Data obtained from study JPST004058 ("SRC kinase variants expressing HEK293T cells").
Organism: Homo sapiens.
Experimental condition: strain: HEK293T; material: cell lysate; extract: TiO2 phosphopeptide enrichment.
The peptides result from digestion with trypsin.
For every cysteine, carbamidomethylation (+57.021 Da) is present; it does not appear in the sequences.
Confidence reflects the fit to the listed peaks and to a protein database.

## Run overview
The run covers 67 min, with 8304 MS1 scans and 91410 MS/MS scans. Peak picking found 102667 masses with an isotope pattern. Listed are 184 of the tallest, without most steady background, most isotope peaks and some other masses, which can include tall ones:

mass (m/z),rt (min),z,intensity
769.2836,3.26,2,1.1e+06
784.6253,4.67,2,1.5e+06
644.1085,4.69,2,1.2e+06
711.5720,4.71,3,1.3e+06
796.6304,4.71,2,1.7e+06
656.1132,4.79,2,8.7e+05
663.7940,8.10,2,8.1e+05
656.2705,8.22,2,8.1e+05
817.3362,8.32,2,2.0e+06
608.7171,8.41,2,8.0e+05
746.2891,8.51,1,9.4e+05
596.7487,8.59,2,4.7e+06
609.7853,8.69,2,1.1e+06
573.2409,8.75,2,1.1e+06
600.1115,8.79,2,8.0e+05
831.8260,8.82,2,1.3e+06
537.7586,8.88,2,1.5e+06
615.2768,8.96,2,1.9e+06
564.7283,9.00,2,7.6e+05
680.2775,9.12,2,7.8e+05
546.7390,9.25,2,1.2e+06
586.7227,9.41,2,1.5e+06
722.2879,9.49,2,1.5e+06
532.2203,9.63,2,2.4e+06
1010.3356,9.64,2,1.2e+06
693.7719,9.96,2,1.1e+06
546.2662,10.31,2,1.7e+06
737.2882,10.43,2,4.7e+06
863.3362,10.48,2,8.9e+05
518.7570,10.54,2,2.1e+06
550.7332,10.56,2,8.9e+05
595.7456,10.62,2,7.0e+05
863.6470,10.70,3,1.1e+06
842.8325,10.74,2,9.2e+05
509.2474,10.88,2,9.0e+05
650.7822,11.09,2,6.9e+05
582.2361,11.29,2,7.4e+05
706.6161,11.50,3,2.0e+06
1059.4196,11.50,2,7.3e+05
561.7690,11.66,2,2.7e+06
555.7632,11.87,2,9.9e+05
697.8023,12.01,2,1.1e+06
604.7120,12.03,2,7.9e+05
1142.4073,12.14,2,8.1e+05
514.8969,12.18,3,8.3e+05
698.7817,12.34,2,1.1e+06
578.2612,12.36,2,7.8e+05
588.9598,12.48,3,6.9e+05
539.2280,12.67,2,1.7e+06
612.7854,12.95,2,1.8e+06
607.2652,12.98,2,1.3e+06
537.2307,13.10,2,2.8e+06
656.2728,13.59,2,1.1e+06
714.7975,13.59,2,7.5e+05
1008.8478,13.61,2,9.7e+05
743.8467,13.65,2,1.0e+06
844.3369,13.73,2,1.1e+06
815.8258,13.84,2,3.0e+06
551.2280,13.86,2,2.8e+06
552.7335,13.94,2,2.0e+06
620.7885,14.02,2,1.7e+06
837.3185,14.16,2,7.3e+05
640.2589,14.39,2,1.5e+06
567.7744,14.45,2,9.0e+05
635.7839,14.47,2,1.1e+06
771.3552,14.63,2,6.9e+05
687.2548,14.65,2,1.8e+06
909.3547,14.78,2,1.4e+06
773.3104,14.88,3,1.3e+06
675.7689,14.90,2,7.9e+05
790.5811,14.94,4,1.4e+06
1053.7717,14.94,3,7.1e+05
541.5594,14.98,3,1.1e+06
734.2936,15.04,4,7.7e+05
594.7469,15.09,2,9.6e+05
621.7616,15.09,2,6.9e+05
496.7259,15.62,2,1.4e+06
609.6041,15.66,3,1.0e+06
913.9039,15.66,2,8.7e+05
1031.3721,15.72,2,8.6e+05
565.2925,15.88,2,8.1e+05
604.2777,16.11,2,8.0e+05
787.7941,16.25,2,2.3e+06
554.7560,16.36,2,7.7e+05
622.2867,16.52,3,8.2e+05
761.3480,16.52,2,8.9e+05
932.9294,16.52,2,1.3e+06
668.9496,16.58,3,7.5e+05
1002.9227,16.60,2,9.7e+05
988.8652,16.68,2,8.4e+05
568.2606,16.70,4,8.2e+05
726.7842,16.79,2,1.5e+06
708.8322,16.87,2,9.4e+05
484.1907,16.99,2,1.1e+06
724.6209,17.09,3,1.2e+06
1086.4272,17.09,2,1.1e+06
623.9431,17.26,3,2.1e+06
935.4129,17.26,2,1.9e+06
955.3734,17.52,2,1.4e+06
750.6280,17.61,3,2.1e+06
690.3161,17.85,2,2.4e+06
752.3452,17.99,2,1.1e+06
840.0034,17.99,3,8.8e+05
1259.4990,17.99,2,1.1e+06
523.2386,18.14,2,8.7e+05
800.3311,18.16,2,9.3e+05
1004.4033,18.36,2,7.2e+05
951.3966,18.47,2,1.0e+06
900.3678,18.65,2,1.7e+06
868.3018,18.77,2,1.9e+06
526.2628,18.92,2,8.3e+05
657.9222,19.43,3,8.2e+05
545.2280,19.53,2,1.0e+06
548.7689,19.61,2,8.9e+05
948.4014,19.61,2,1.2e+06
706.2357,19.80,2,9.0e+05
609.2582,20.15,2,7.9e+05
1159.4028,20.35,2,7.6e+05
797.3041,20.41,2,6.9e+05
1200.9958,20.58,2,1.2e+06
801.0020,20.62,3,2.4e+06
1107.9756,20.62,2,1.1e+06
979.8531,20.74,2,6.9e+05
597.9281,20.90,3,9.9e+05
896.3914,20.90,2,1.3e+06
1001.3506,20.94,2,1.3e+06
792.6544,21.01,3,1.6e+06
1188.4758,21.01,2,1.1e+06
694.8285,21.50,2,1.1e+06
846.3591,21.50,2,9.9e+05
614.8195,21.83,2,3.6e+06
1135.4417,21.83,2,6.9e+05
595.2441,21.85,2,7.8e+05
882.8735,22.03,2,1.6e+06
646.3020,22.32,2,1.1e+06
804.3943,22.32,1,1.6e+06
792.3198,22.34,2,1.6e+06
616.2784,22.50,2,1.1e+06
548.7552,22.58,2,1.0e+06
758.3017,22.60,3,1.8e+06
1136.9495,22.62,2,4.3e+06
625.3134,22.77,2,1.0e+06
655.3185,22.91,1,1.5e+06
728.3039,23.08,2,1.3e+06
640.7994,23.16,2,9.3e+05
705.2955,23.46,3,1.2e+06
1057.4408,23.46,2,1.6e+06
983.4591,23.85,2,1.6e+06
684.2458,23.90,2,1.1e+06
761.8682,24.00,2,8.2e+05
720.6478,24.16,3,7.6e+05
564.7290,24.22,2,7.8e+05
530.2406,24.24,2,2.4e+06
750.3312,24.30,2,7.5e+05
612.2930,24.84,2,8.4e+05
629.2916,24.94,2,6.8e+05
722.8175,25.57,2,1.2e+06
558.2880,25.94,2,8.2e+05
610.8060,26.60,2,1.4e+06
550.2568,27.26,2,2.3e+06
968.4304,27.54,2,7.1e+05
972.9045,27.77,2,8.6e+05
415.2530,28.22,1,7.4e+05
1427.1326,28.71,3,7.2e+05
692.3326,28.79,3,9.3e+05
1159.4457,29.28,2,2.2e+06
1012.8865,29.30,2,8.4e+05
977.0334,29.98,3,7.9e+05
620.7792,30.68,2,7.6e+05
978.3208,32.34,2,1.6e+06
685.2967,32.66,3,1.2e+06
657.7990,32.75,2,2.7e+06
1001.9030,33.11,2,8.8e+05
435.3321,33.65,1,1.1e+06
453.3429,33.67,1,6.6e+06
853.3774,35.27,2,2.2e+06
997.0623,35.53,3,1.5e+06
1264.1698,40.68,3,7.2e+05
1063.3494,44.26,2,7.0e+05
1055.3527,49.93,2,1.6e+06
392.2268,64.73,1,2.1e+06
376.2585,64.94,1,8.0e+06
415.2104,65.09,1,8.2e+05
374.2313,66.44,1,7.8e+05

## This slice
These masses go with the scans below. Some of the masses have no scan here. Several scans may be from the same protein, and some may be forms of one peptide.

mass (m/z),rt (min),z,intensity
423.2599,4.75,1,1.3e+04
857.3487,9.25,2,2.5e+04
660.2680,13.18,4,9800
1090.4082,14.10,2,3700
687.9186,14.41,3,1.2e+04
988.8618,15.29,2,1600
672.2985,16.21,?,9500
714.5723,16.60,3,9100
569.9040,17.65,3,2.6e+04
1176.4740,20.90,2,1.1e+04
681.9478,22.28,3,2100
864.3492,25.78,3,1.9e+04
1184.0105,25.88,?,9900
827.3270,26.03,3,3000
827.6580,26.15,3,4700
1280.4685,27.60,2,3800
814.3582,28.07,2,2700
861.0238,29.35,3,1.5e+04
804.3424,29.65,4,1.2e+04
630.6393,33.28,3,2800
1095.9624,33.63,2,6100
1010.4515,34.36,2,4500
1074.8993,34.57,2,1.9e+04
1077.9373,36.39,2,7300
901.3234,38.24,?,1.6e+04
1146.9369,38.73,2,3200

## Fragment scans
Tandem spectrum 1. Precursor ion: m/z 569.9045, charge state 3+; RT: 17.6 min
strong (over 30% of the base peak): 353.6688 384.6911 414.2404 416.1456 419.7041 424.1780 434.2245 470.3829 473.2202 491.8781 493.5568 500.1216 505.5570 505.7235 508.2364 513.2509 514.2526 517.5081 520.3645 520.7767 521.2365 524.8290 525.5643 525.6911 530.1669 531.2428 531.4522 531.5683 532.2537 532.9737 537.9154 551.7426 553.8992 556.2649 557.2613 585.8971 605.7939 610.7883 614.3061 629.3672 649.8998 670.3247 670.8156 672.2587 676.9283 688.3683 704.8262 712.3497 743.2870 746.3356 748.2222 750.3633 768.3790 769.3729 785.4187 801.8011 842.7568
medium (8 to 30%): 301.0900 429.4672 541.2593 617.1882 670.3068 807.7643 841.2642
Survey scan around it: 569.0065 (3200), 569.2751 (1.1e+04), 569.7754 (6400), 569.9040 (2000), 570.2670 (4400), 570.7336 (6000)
Putative peptide: S[Phospho]NSEVEDVGPTSHNR, weak; SNS[Phospho]EVEDVGPTSHNR, weak
These differ only in where the modification sits.
Fragment matches (best match): 384.6911: y7++; 434.2245: y8++; 513.2509: y4; 556.2649: y10++; 605.7939: y11++; 614.3061: y5; 670.3068: y12++; 704.8262: y13-H2O++; 743.2870: b7-H3PO4; 750.3633: y7-H2O; 768.3790: y7; 841.2642: b7

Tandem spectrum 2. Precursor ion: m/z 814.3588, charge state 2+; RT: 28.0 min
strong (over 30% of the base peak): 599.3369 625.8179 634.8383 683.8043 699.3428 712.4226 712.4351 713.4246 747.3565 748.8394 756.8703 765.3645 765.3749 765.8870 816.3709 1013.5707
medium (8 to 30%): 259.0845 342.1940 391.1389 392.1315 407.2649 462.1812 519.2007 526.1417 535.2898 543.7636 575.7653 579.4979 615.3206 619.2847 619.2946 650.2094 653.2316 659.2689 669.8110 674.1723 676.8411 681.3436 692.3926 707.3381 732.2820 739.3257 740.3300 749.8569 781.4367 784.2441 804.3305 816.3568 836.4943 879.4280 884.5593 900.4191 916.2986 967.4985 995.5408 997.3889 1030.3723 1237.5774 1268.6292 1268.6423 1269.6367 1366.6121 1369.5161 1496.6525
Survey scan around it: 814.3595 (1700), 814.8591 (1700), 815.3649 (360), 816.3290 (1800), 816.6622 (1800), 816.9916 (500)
Putative peptide: KLEEVLS[Phospho]TEGAEEN, strong; KLEEVLST[Phospho]EGAEEN, very weak
These differ only in where the modification sits.
Fragment matches (best match): 391.1389: y3; 462.1812: y4; 519.2007: y5; 599.3369: b5; 619.2847: b11++; 683.8043: b12++; 699.3428: b13-H3PO4++; 712.4226: b6; 739.3257: b13-H2O++; 765.3749: p-H3PO4++; 781.4367: b7-H3PO4; 879.4280: b7; 916.2986: y8; 1237.5774: b11; 1268.6423: b12-H3PO4; 1269.6367: b12-H3PO4 M+1; 1366.6121: b12; 1369.5161: y12-NH3

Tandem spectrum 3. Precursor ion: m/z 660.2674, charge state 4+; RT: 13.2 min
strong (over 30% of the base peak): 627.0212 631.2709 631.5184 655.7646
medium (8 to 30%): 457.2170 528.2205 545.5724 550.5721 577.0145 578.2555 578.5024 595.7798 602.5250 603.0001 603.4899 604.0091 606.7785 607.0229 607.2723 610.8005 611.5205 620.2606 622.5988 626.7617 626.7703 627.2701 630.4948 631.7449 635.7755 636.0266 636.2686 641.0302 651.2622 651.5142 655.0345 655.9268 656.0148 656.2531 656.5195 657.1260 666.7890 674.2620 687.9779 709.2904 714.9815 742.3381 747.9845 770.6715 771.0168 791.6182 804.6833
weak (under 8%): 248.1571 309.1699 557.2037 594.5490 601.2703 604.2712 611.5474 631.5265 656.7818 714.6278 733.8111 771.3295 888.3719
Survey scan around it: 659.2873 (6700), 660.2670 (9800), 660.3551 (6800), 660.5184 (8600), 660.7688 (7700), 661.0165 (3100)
Putative peptide: ETSVS[Phospho]KEDTDHEEKAS[Phospho]NEDVTK, very weak; ETS[Phospho]VSKEDTDHEEKAS[Phospho]NEDVTK, very weak; ET[Phospho]SVSKEDTDHEEKAS[Phospho]NEDVTK, very weak
These differ only in where the modification sits.
Fragment matches (best match): 248.1571: y2; 635.7755: p-H3PO4++++; 636.0266: p-H3PO4++++ M+1; 655.7646: p-H2O++++; 656.0148: p-NH3++++; 656.7818: y11-NH3++; 733.8111: y12++; 742.3381: y13-H3PO4++

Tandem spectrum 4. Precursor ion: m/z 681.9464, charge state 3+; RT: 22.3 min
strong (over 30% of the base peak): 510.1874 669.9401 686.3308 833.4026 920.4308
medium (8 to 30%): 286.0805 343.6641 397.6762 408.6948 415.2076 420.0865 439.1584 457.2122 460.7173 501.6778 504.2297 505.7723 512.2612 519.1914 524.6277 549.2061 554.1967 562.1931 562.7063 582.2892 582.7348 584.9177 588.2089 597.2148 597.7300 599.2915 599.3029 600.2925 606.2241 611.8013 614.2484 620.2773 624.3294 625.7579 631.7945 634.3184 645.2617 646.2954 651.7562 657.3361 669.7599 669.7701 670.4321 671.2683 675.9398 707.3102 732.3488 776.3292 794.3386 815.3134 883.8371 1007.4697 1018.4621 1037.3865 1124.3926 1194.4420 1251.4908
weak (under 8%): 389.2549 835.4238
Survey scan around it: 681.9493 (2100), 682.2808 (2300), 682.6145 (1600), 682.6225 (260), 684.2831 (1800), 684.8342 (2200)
Putative peptide: unassigned

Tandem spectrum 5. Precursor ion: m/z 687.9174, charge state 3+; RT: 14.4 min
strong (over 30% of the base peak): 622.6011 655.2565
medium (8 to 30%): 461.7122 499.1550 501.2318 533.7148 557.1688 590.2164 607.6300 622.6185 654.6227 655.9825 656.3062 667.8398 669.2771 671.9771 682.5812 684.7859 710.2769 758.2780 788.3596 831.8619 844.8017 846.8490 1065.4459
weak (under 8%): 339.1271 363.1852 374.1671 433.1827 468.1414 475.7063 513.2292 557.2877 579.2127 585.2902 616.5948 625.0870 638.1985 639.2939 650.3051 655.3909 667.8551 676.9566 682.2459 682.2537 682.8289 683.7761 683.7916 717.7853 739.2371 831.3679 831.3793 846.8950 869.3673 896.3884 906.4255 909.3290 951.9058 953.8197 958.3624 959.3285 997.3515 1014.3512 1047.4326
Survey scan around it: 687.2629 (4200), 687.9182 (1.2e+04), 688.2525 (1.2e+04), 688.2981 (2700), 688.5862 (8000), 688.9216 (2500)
Putative peptide: RHQYSDYDY[Phospho]HS[Phospho]SSEK, weak; RHQYSDYDY[Phospho]HSS[Phospho]SEK, very weak; RHQYSDYDYHS[Phospho]S[Phospho]SEK, very weak; RHQYSDYDY[Phospho]HSSS[Phospho]EK, very weak
These differ only in where the modification sits.
Fragment matches (best match): 363.1852: y3; 475.7063: b7++; 499.1550: y7++; 585.2902: b4; 638.1985: y9++; 655.2565: p-H3PO4+++; 656.3062: y6-H3PO4; 682.2459: p-NH3+++; 682.5812: p-NH3+++ M+1; 739.2371: y11++; 844.8017: b13-H3PO4++; 909.3290: b14-H3PO4++; 1014.3512: y8-H3PO4; 1047.4326: b8-H2O; 1065.4459: b8

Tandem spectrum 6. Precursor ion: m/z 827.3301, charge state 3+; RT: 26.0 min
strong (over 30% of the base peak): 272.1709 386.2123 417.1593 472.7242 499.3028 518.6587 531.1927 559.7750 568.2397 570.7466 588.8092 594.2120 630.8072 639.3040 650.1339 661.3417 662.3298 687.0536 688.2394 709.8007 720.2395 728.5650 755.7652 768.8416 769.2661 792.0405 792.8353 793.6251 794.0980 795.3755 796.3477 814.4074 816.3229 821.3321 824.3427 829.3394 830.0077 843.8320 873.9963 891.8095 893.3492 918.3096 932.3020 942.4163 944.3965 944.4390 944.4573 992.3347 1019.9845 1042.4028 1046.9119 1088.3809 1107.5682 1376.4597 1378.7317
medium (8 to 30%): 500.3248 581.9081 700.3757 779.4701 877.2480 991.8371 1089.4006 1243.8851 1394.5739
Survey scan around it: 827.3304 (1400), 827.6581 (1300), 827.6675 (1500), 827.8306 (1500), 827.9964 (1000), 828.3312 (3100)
Putative peptide: GRSSESSCGVDGDY[Phospho]EDAELNPR, very weak; GRSSES[Phospho]SCGVDGDYEDAELNPR, very weak; GRSS[Phospho]ESSCGVDGDYEDAELNPR, very weak; GRS[Phospho]SESSCGVDGDYEDAELNPR, very weak
These differ only in where the modification sits.
Fragment matches (best match): 272.1709: y2; 386.2123: y3; 417.1593: b8-H2O++; 499.3028: y4; 769.2661: b14++; 814.4074: y7; 821.3321: p-H2O+++; 918.3096: b17-NH3++; 1046.9119: y18++

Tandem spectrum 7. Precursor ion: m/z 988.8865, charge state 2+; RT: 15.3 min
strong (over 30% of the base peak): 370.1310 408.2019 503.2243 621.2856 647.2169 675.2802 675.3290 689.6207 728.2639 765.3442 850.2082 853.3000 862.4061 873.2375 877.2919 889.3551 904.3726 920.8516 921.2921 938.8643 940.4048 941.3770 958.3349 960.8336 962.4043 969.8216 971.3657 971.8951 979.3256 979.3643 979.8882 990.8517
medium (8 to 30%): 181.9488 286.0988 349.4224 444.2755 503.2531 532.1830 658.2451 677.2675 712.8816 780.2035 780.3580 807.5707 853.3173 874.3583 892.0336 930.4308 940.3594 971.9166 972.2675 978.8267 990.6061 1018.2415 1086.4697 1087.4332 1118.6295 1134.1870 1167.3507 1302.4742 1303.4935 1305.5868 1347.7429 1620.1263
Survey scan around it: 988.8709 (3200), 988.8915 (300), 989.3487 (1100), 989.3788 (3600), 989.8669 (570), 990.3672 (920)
Putative peptide: GDCQTLS[Phospho]EGSPGSSQSGSR, very weak; GDCQTLSEGS[Phospho]PGSSQSGSR, very weak
These differ only in where the modification sits.
Fragment matches (best match): 621.2856: y6; 658.2451: b6-NH3; 675.2802: b6; 765.3442: y8; 862.4061: y9; 979.8882: p-H2O++; 1302.4742: y13

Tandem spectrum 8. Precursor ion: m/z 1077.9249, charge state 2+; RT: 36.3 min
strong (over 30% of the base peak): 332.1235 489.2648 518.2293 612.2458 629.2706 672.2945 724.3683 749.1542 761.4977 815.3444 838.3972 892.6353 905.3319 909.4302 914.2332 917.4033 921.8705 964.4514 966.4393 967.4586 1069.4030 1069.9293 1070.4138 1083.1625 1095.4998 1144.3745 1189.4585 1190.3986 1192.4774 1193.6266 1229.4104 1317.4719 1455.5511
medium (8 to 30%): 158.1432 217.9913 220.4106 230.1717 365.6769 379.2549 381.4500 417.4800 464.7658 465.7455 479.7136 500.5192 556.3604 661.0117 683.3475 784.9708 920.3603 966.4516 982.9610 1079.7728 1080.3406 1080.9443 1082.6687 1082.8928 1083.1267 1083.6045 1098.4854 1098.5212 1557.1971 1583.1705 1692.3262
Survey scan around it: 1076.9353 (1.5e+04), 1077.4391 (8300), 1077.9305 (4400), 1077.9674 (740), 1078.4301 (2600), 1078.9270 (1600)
Putative peptide: WEQGQADY[Phospho]MGADSFDNIK, strong
Fragment matches: 489.2648: y4; 612.2458: b5-NH3; 629.2706: b5; 815.3444: b7; 838.3972: y7; 909.4302: y8; 920.3603: y16++; 966.4516: y9; 1069.4030: p-NH3++; 1229.4104: b10-NH3; 1317.4719: b11; 1455.5511: y12

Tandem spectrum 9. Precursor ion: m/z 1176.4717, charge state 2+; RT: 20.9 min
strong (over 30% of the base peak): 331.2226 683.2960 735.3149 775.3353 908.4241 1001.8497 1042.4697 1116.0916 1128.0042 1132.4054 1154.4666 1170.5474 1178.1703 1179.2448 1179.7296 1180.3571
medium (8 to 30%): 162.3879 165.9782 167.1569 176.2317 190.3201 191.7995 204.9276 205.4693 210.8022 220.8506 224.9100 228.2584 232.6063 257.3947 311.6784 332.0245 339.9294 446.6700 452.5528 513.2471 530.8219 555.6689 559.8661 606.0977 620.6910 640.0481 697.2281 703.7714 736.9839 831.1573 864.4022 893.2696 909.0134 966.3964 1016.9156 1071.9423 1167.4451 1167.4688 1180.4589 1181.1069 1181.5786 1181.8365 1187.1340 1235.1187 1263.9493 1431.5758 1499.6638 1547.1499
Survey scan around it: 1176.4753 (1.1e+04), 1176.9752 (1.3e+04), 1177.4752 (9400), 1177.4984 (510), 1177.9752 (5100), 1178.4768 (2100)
Putative peptide: T[Phospho]TSSANNPNLMYQDECDRR, very weak; TTSSANNPNLMY[Phospho]QDECDRR, very weak; TTSS[Phospho]ANNPNLMYQDECDRR, very weak; TTS[Phospho]SANNPNLMYQDECDRR, very weak
These differ only in where the modification sits.
Fragment matches (best match): 331.2226: y2; 735.3149: y5; 1167.4688: p-H2O++; 1499.6638: y11

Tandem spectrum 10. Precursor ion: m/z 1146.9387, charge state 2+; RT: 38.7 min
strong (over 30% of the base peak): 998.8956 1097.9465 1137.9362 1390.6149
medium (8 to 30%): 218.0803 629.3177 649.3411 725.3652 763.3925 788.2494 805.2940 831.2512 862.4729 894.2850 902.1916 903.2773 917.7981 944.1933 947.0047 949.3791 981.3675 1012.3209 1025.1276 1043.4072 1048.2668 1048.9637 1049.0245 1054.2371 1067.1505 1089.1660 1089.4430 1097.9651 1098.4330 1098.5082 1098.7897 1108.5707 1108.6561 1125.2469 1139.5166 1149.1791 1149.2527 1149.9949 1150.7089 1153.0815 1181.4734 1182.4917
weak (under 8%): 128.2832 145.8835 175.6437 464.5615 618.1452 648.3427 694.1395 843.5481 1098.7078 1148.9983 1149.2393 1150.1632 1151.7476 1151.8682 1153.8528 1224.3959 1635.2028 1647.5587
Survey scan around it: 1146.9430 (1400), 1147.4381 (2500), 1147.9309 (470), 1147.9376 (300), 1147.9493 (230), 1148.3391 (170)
Putative peptide: TPLSFTNPLHS[Phospho]DDSDS[Phospho]DER, weak; TPLSFTNPLHS[Phospho]DDS[Phospho]DSDER, very weak
These differ only in where the modification sits.
Fragment matches (best match): 629.3177: b6-H2O; 788.2494: y6; 805.2940: y7-H3PO4; 903.2773: y7; 998.8956: y17-H3PO4++; 1097.9465: p-H3PO4++; 1108.5707: b10; 1137.9362: p-H2O++; 1224.3959: y10-H3PO4; 1390.6149: b12

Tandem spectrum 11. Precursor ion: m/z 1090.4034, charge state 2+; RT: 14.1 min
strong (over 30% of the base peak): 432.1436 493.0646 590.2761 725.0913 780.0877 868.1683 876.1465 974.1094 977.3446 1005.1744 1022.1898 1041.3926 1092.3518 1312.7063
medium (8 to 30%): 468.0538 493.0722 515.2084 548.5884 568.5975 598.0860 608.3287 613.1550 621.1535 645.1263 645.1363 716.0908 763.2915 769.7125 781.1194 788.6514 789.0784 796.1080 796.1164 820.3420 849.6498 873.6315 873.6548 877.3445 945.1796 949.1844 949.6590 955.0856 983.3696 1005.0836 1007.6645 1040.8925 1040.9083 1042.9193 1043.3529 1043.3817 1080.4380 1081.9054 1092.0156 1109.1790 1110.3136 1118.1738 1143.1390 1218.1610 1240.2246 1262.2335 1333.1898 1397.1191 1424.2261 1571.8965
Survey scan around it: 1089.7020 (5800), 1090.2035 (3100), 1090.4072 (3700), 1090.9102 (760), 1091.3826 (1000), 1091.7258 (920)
Putative peptide: TGVTSTSDS[Phospho]EEEGDDQEGEK, very weak; TGVTSTS[Phospho]DSEEEGDDQEGEK, very weak; TGVTS[Phospho]TSDSEEEGDDQEGEK, very weak; TGVTST[Phospho]SDSEEEGDDQEGEK, very weak
These differ only in where the modification sits.
Fragment matches (best match): 590.2761: y5; 820.3420: y7; 877.3445: y8; 1081.9054: p-NH3++

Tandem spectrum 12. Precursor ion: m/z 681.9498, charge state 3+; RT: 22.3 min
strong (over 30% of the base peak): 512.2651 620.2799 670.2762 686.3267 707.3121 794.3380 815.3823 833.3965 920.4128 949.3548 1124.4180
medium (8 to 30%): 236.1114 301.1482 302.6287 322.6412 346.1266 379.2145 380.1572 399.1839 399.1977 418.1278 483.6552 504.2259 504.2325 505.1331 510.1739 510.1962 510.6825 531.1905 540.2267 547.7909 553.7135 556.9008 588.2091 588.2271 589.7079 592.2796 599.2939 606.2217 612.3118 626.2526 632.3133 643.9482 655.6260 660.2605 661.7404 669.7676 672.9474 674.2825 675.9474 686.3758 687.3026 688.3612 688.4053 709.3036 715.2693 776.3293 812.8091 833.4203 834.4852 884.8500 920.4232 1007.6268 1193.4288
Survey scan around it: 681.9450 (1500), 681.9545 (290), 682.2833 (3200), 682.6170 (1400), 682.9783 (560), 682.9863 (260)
Putative peptide: not identified

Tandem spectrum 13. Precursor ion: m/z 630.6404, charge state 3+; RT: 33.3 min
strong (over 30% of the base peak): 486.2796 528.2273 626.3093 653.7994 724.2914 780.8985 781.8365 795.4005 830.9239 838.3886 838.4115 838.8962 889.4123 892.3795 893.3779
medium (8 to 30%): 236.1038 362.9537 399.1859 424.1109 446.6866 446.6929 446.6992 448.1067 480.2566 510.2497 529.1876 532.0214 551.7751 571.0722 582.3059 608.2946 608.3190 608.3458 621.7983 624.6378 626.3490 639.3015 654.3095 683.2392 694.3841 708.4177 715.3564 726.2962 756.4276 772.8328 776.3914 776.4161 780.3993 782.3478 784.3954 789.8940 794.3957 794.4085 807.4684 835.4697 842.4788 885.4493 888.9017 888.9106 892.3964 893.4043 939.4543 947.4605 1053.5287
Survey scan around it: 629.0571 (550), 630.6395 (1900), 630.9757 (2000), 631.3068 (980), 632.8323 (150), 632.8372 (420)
Putative peptide: LTIQEHLYPAPSS[Phospho]PEK, moderate; LTIQEHLYPAPS[Phospho]SPEK, very weak
These differ only in where the modification sits.
Fragment matches (best match): 446.6929: y8++; 528.2273: y9++; 624.6378: p-H2O+++; 626.3093: y6-H3PO4; 724.2914: y6; 772.8328: y13-H2O++; 781.8365: y13++; 794.4085: y8-H3PO4; 807.4684: a7; 835.4697: b7; 838.3886: y14++; 888.9106: y15++; 892.3795: y8

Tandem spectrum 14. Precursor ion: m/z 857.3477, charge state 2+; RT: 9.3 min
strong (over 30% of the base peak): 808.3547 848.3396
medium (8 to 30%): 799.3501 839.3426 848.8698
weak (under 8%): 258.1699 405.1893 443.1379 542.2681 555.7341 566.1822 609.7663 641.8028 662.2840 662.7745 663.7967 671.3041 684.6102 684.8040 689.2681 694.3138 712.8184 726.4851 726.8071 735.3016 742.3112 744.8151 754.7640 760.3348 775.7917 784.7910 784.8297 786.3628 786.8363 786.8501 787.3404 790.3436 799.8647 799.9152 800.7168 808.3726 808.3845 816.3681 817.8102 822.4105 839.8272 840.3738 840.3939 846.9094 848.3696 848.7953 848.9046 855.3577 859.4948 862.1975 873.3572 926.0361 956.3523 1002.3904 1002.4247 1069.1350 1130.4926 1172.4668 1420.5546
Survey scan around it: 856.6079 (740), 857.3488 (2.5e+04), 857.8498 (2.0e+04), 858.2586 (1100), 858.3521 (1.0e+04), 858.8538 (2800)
Putative peptide: ETS[Phospho]VSKEDTDHEEK, weak; ETSVS[Phospho]KEDTDHEEK, weak; ET[Phospho]SVSKEDTDHEEK, very weak
These differ only in where the modification sits.
Fragment matches (best match): 566.1822: b5-H2O; 735.3016: b13-H3PO4++; 742.3112: y12++; 775.7917: b13-NH3++; 808.3547: p-H3PO4++; 848.3396: p-H2O++; 855.3577: y7-H2O; 873.3572: y7; 956.3523: b8; 1002.3904: y8; 1130.4926: y9; 1420.5546: b12-H2O

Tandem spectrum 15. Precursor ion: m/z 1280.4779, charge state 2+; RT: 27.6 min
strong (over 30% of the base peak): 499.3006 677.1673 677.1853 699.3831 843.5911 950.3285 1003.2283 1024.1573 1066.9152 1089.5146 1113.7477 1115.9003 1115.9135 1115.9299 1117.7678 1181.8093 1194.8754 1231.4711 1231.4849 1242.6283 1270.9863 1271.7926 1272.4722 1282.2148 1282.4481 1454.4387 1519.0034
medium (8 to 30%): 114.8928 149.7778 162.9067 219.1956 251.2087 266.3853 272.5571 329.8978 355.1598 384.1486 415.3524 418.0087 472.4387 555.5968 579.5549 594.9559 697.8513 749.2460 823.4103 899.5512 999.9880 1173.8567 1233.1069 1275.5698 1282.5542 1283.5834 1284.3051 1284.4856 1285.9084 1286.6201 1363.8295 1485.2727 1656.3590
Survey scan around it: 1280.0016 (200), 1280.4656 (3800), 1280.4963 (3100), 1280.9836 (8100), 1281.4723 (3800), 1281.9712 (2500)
Putative peptide: GRS[Phospho]S[Phospho]ESSCGVDGDYEDAELNPR, very weak; GRSSES[Phospho]SCGVDGDY[Phospho]EDAELNPR, very weak; GRSS[Phospho]ESSCGVDGDY[Phospho]EDAELNPR, very weak; GRS[Phospho]SESSCGVDGDY[Phospho]EDAELNPR, very weak
These differ only in where the modification sits.
Fragment matches (best match): 499.3006: y4; 677.1673: b5; 699.3831: y6; 1231.4849: p-H3PO4++; 1454.4387: b13

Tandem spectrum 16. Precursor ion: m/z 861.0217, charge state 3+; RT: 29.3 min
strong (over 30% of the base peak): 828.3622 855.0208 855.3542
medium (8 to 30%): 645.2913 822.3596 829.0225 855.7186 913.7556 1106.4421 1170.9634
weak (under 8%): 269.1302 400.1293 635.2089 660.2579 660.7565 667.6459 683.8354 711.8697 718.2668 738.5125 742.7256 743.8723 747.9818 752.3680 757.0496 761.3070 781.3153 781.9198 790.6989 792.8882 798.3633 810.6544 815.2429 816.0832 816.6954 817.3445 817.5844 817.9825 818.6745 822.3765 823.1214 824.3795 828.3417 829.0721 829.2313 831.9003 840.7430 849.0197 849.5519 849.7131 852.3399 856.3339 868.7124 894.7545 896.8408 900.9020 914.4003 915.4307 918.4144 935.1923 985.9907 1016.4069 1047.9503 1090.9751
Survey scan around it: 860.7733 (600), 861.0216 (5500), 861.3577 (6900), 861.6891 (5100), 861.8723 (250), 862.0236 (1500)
Putative peptide: none found

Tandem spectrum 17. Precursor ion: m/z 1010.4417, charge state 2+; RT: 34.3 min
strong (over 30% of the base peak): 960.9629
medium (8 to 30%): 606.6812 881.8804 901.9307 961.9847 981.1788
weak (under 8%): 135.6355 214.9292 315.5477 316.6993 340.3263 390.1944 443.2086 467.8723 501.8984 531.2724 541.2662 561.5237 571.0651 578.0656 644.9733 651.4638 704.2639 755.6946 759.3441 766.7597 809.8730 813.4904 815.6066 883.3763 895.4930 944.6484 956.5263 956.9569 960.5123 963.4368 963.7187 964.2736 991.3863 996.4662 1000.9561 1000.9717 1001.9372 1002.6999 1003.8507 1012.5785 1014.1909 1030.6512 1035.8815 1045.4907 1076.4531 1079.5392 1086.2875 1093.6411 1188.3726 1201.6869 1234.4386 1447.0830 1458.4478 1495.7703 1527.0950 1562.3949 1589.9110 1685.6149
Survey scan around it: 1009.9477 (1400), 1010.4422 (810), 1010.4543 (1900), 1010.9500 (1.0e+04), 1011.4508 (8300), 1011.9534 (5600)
Putative peptide: no confident match

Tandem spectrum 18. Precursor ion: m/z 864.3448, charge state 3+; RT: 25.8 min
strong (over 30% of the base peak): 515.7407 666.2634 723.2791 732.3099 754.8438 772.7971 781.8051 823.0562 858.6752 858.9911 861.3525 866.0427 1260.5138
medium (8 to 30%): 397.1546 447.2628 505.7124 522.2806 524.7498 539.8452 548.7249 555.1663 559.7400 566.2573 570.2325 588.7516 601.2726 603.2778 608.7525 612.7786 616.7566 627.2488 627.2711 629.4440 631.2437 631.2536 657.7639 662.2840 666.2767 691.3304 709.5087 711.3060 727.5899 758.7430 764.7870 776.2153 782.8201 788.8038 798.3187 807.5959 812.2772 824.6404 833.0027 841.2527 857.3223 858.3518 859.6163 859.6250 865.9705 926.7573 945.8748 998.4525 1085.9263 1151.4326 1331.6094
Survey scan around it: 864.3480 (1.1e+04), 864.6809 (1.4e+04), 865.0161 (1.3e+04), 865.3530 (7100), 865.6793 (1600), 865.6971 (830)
Putative peptide: RVSVCAETY[Phospho]NPDEEEEDTDPR, moderate; RVSVCAET[Phospho]YNPDEEEEDTDPR, very weak; RVS[Phospho]VCAETYNPDEEEEDTDPR, very weak
These differ only in where the modification sits.
Fragment matches (best match): 603.2778: y5; 657.7639: y11-NH3++; 666.2634: y11++; 723.2791: y12++; 732.3099: y6; 857.3223: b14-NH3++; 858.3518: p-H2O+++; 858.6752: p-NH3+++; 861.3525: y7; 1151.4326: b19-H2O++; 1260.5138: b10

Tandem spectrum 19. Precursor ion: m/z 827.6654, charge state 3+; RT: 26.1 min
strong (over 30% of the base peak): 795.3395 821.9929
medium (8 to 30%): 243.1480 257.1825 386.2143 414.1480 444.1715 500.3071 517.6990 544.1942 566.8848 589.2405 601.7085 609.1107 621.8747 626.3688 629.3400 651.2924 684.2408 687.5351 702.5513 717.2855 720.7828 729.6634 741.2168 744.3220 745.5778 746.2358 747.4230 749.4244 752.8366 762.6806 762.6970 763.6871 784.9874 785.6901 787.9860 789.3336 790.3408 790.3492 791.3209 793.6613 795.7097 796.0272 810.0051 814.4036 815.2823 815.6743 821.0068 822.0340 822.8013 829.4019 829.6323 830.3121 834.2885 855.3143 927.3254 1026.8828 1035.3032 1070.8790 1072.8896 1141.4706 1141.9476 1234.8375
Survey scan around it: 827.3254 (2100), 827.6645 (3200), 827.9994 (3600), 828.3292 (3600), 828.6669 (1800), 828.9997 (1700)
Putative peptide: GRSS[Phospho]ESSCGVDGDYEDAELNPR via the M+1 peak, very weak; GRS[Phospho]SESSCGVDGDYEDAELNPR via the M+1 peak, very weak; GRSSES[Phospho]SCGVDGDYEDAELNPR via the M+1 peak, very weak; GRSSESS[Phospho]CGVDGDYEDAELNPR via the M+1 peak, very weak
These differ only in where the modification sits.
Fragment matches (best match): 386.2143: y3; 544.1942: b10++; 601.7085: b11++; 684.2408: b6; 814.4036: y7

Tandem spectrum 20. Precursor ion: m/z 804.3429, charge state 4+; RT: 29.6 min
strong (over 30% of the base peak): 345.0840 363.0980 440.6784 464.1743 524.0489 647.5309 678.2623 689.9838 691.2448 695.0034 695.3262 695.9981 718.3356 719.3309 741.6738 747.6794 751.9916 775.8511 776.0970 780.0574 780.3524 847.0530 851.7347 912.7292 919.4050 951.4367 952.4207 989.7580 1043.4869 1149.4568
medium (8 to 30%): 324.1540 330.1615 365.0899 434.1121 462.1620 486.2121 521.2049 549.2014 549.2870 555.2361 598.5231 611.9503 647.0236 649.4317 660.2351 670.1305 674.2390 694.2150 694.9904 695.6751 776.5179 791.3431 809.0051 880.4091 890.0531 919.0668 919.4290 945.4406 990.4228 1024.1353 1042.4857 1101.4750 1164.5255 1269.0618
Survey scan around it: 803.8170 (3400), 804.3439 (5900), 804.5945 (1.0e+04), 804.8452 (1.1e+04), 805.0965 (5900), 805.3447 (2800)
Putative peptide: CSDVSELSSSPPGPYHQEPY[Phospho]VCKPEER, very weak; CSDVSELSSSPPGPY[Phospho]HQEPYVCKPEER, very weak
These differ only in where the modification sits.
Fragment matches (best match): 345.0840: b3-H2O; 363.0980: b3; 462.1620: b4; 521.2049: a5; 549.2014: b5; 660.2351: b6-H2O; 951.4367: y24+++; 989.7580: y25+++; 1149.4568: b11; 1269.0618: y21++

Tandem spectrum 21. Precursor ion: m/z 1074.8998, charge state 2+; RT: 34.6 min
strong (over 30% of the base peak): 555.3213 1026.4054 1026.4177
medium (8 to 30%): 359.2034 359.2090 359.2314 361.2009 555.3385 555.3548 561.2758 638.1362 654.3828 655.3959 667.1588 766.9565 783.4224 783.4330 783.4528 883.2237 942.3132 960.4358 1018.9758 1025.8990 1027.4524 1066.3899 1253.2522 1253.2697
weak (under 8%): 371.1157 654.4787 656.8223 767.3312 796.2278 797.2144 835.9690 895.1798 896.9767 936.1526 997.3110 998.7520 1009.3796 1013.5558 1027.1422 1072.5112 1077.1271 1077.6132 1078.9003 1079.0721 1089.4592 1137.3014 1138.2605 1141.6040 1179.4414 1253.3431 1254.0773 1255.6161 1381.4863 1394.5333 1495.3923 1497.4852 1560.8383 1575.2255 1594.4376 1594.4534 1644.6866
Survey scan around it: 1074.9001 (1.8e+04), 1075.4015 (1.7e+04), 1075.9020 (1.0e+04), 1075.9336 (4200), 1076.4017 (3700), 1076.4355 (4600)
Putative peptide: GDS[Phospho]ES[Phospho]EEDEDLEVPVPSR, very strong
Fragment matches: 359.2034: y3; 371.1157: b4-H3PO4; 555.3213: y5; 654.3828: y6; 667.1588: b6-H3PO4; 783.4330: y7; 1025.8990: p-H3PO4++; 1066.3899: p-NH3++; 1138.2605: b9; 1253.2697: b10; 1255.6161: y11; 1495.3923: b12; 1594.4534: b13

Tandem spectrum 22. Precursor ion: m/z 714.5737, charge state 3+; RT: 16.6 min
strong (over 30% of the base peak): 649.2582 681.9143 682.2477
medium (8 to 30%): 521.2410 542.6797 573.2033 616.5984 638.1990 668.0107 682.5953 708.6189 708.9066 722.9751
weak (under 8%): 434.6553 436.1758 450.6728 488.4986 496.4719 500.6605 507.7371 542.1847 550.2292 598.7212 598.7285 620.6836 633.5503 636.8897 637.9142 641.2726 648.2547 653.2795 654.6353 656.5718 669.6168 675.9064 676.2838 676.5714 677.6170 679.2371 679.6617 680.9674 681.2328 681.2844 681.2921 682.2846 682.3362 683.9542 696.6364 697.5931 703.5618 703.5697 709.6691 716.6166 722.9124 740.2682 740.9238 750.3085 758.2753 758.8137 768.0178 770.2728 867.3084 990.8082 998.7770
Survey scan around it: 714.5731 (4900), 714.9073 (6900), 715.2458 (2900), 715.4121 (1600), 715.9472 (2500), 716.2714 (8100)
Putative peptide: unidentified

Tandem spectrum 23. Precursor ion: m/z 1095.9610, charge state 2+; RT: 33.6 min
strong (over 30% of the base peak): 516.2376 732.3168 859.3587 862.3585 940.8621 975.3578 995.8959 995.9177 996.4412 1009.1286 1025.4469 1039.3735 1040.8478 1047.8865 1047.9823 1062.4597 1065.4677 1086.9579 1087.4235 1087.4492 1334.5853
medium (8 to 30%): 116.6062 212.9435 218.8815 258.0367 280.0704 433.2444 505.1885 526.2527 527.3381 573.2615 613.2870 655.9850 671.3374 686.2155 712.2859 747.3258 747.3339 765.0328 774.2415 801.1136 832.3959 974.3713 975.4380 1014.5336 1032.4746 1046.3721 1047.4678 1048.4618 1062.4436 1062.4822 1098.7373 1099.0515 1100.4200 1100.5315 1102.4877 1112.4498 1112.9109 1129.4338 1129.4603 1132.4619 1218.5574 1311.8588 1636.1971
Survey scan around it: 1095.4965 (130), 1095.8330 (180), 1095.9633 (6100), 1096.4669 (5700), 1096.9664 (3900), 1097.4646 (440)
Putative peptide: TVSQQS[Phospho]FDGVSLDSSGPEDR, weak; T[Phospho]VSQQSFDGVSLDSSGPEDR, very weak; TVS[Phospho]QQSFDGVSLDSSGPEDR, very weak
These differ only in where the modification sits.
Fragment matches (best match): 516.2376: y4; 526.2527: b5-H2O; 573.2615: y5; 613.2870: b6-H3PO4; 732.3168: y14-NH3++; 747.3258: y7; 862.3585: y8; 975.4380: y9; 995.8959: y18++; 996.4412: y19-H3PO4++; 1062.4597: y10; 1086.9579: p-H2O++; 1087.4492: p-NH3++; 1112.4498: b10-NH3; 1129.4603: b10; 1218.5574: y12

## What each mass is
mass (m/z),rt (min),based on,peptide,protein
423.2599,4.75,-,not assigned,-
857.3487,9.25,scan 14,ETS[Phospho]VSKEDTDHEEK (site uncertain),PSIP1
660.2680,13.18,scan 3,ETSVS[Phospho]KEDTDHEEKAS[Phospho]NEDVTK (only a guess),"PSIP1, if the peptide is right"
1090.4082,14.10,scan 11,TGVTSTSDS[Phospho]EEEGDDQEGEK (only a guess),"PSIP1, if the peptide is right"
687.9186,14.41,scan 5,RHQYSDYDY[Phospho]HS[Phospho]SSEK (site uncertain),TJP2
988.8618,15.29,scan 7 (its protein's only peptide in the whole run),GDCQTLS[Phospho]EGSPGSSQSGSR (only a guess),"TRIM37, if the peptide is right (rests on one peptide)"
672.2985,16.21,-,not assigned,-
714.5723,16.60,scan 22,not assigned,-
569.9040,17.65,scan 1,S[Phospho]NSEVEDVGPTSHNR (site uncertain),DDX10
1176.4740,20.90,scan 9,T[Phospho]TSSANNPNLMYQDECDRR (only a guess),"DDX17, if the peptide is right"
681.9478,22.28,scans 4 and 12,not assigned,-
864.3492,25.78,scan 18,RVSVCAETY[Phospho]NPDEEEEDTDPR (site uncertain),PRKAR2A
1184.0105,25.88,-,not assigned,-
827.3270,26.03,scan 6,GRSSESSCGVDGDY[Phospho]EDAELNPR (only a guess),"BCR, if the peptide is right"
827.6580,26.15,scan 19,GRSS[Phospho]ESSCGVDGDYEDAELNPR via the M+1 peak (only a guess),"BCR, if the peptide is right"
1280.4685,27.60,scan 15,GRS[Phospho]S[Phospho]ESSCGVDGDYEDAELNPR (only a guess),"BCR, if the peptide is right"
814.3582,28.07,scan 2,KLEEVLS[Phospho]TEGAEEN (site uncertain),PPM1G
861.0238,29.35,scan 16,not assigned,-
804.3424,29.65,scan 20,CSDVSELSSSPPGPYHQEPY[Phospho]VCKPEER (only a guess),"PRKAB1, if the peptide is right"
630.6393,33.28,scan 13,LTIQEHLYPAPSS[Phospho]PEK (site uncertain),FAM171A1
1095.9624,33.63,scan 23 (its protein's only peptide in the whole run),TVSQQS[Phospho]FDGVSLDSSGPEDR (site uncertain),BLTP3A (rests on one peptide)
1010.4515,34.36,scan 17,not assigned,-
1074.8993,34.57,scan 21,GDS[Phospho]ES[Phospho]EEDEDLEVPVPSR,PRKAR2A
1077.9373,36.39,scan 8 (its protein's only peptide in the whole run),WEQGQADY[Phospho]MGADSFDNIK,GYG1 (rests on one peptide)
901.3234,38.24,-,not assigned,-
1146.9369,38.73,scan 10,TPLSFTNPLHS[Phospho]DDSDS[Phospho]DER (site uncertain),PTPN12

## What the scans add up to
- Scans 18 and 21: 2 peptides of cAMP-dependent protein kinase type II-alpha regulatory subunit (PRKAR2A, P13861). These scans cover residues 76-93 and 97-117 of its 404 residues.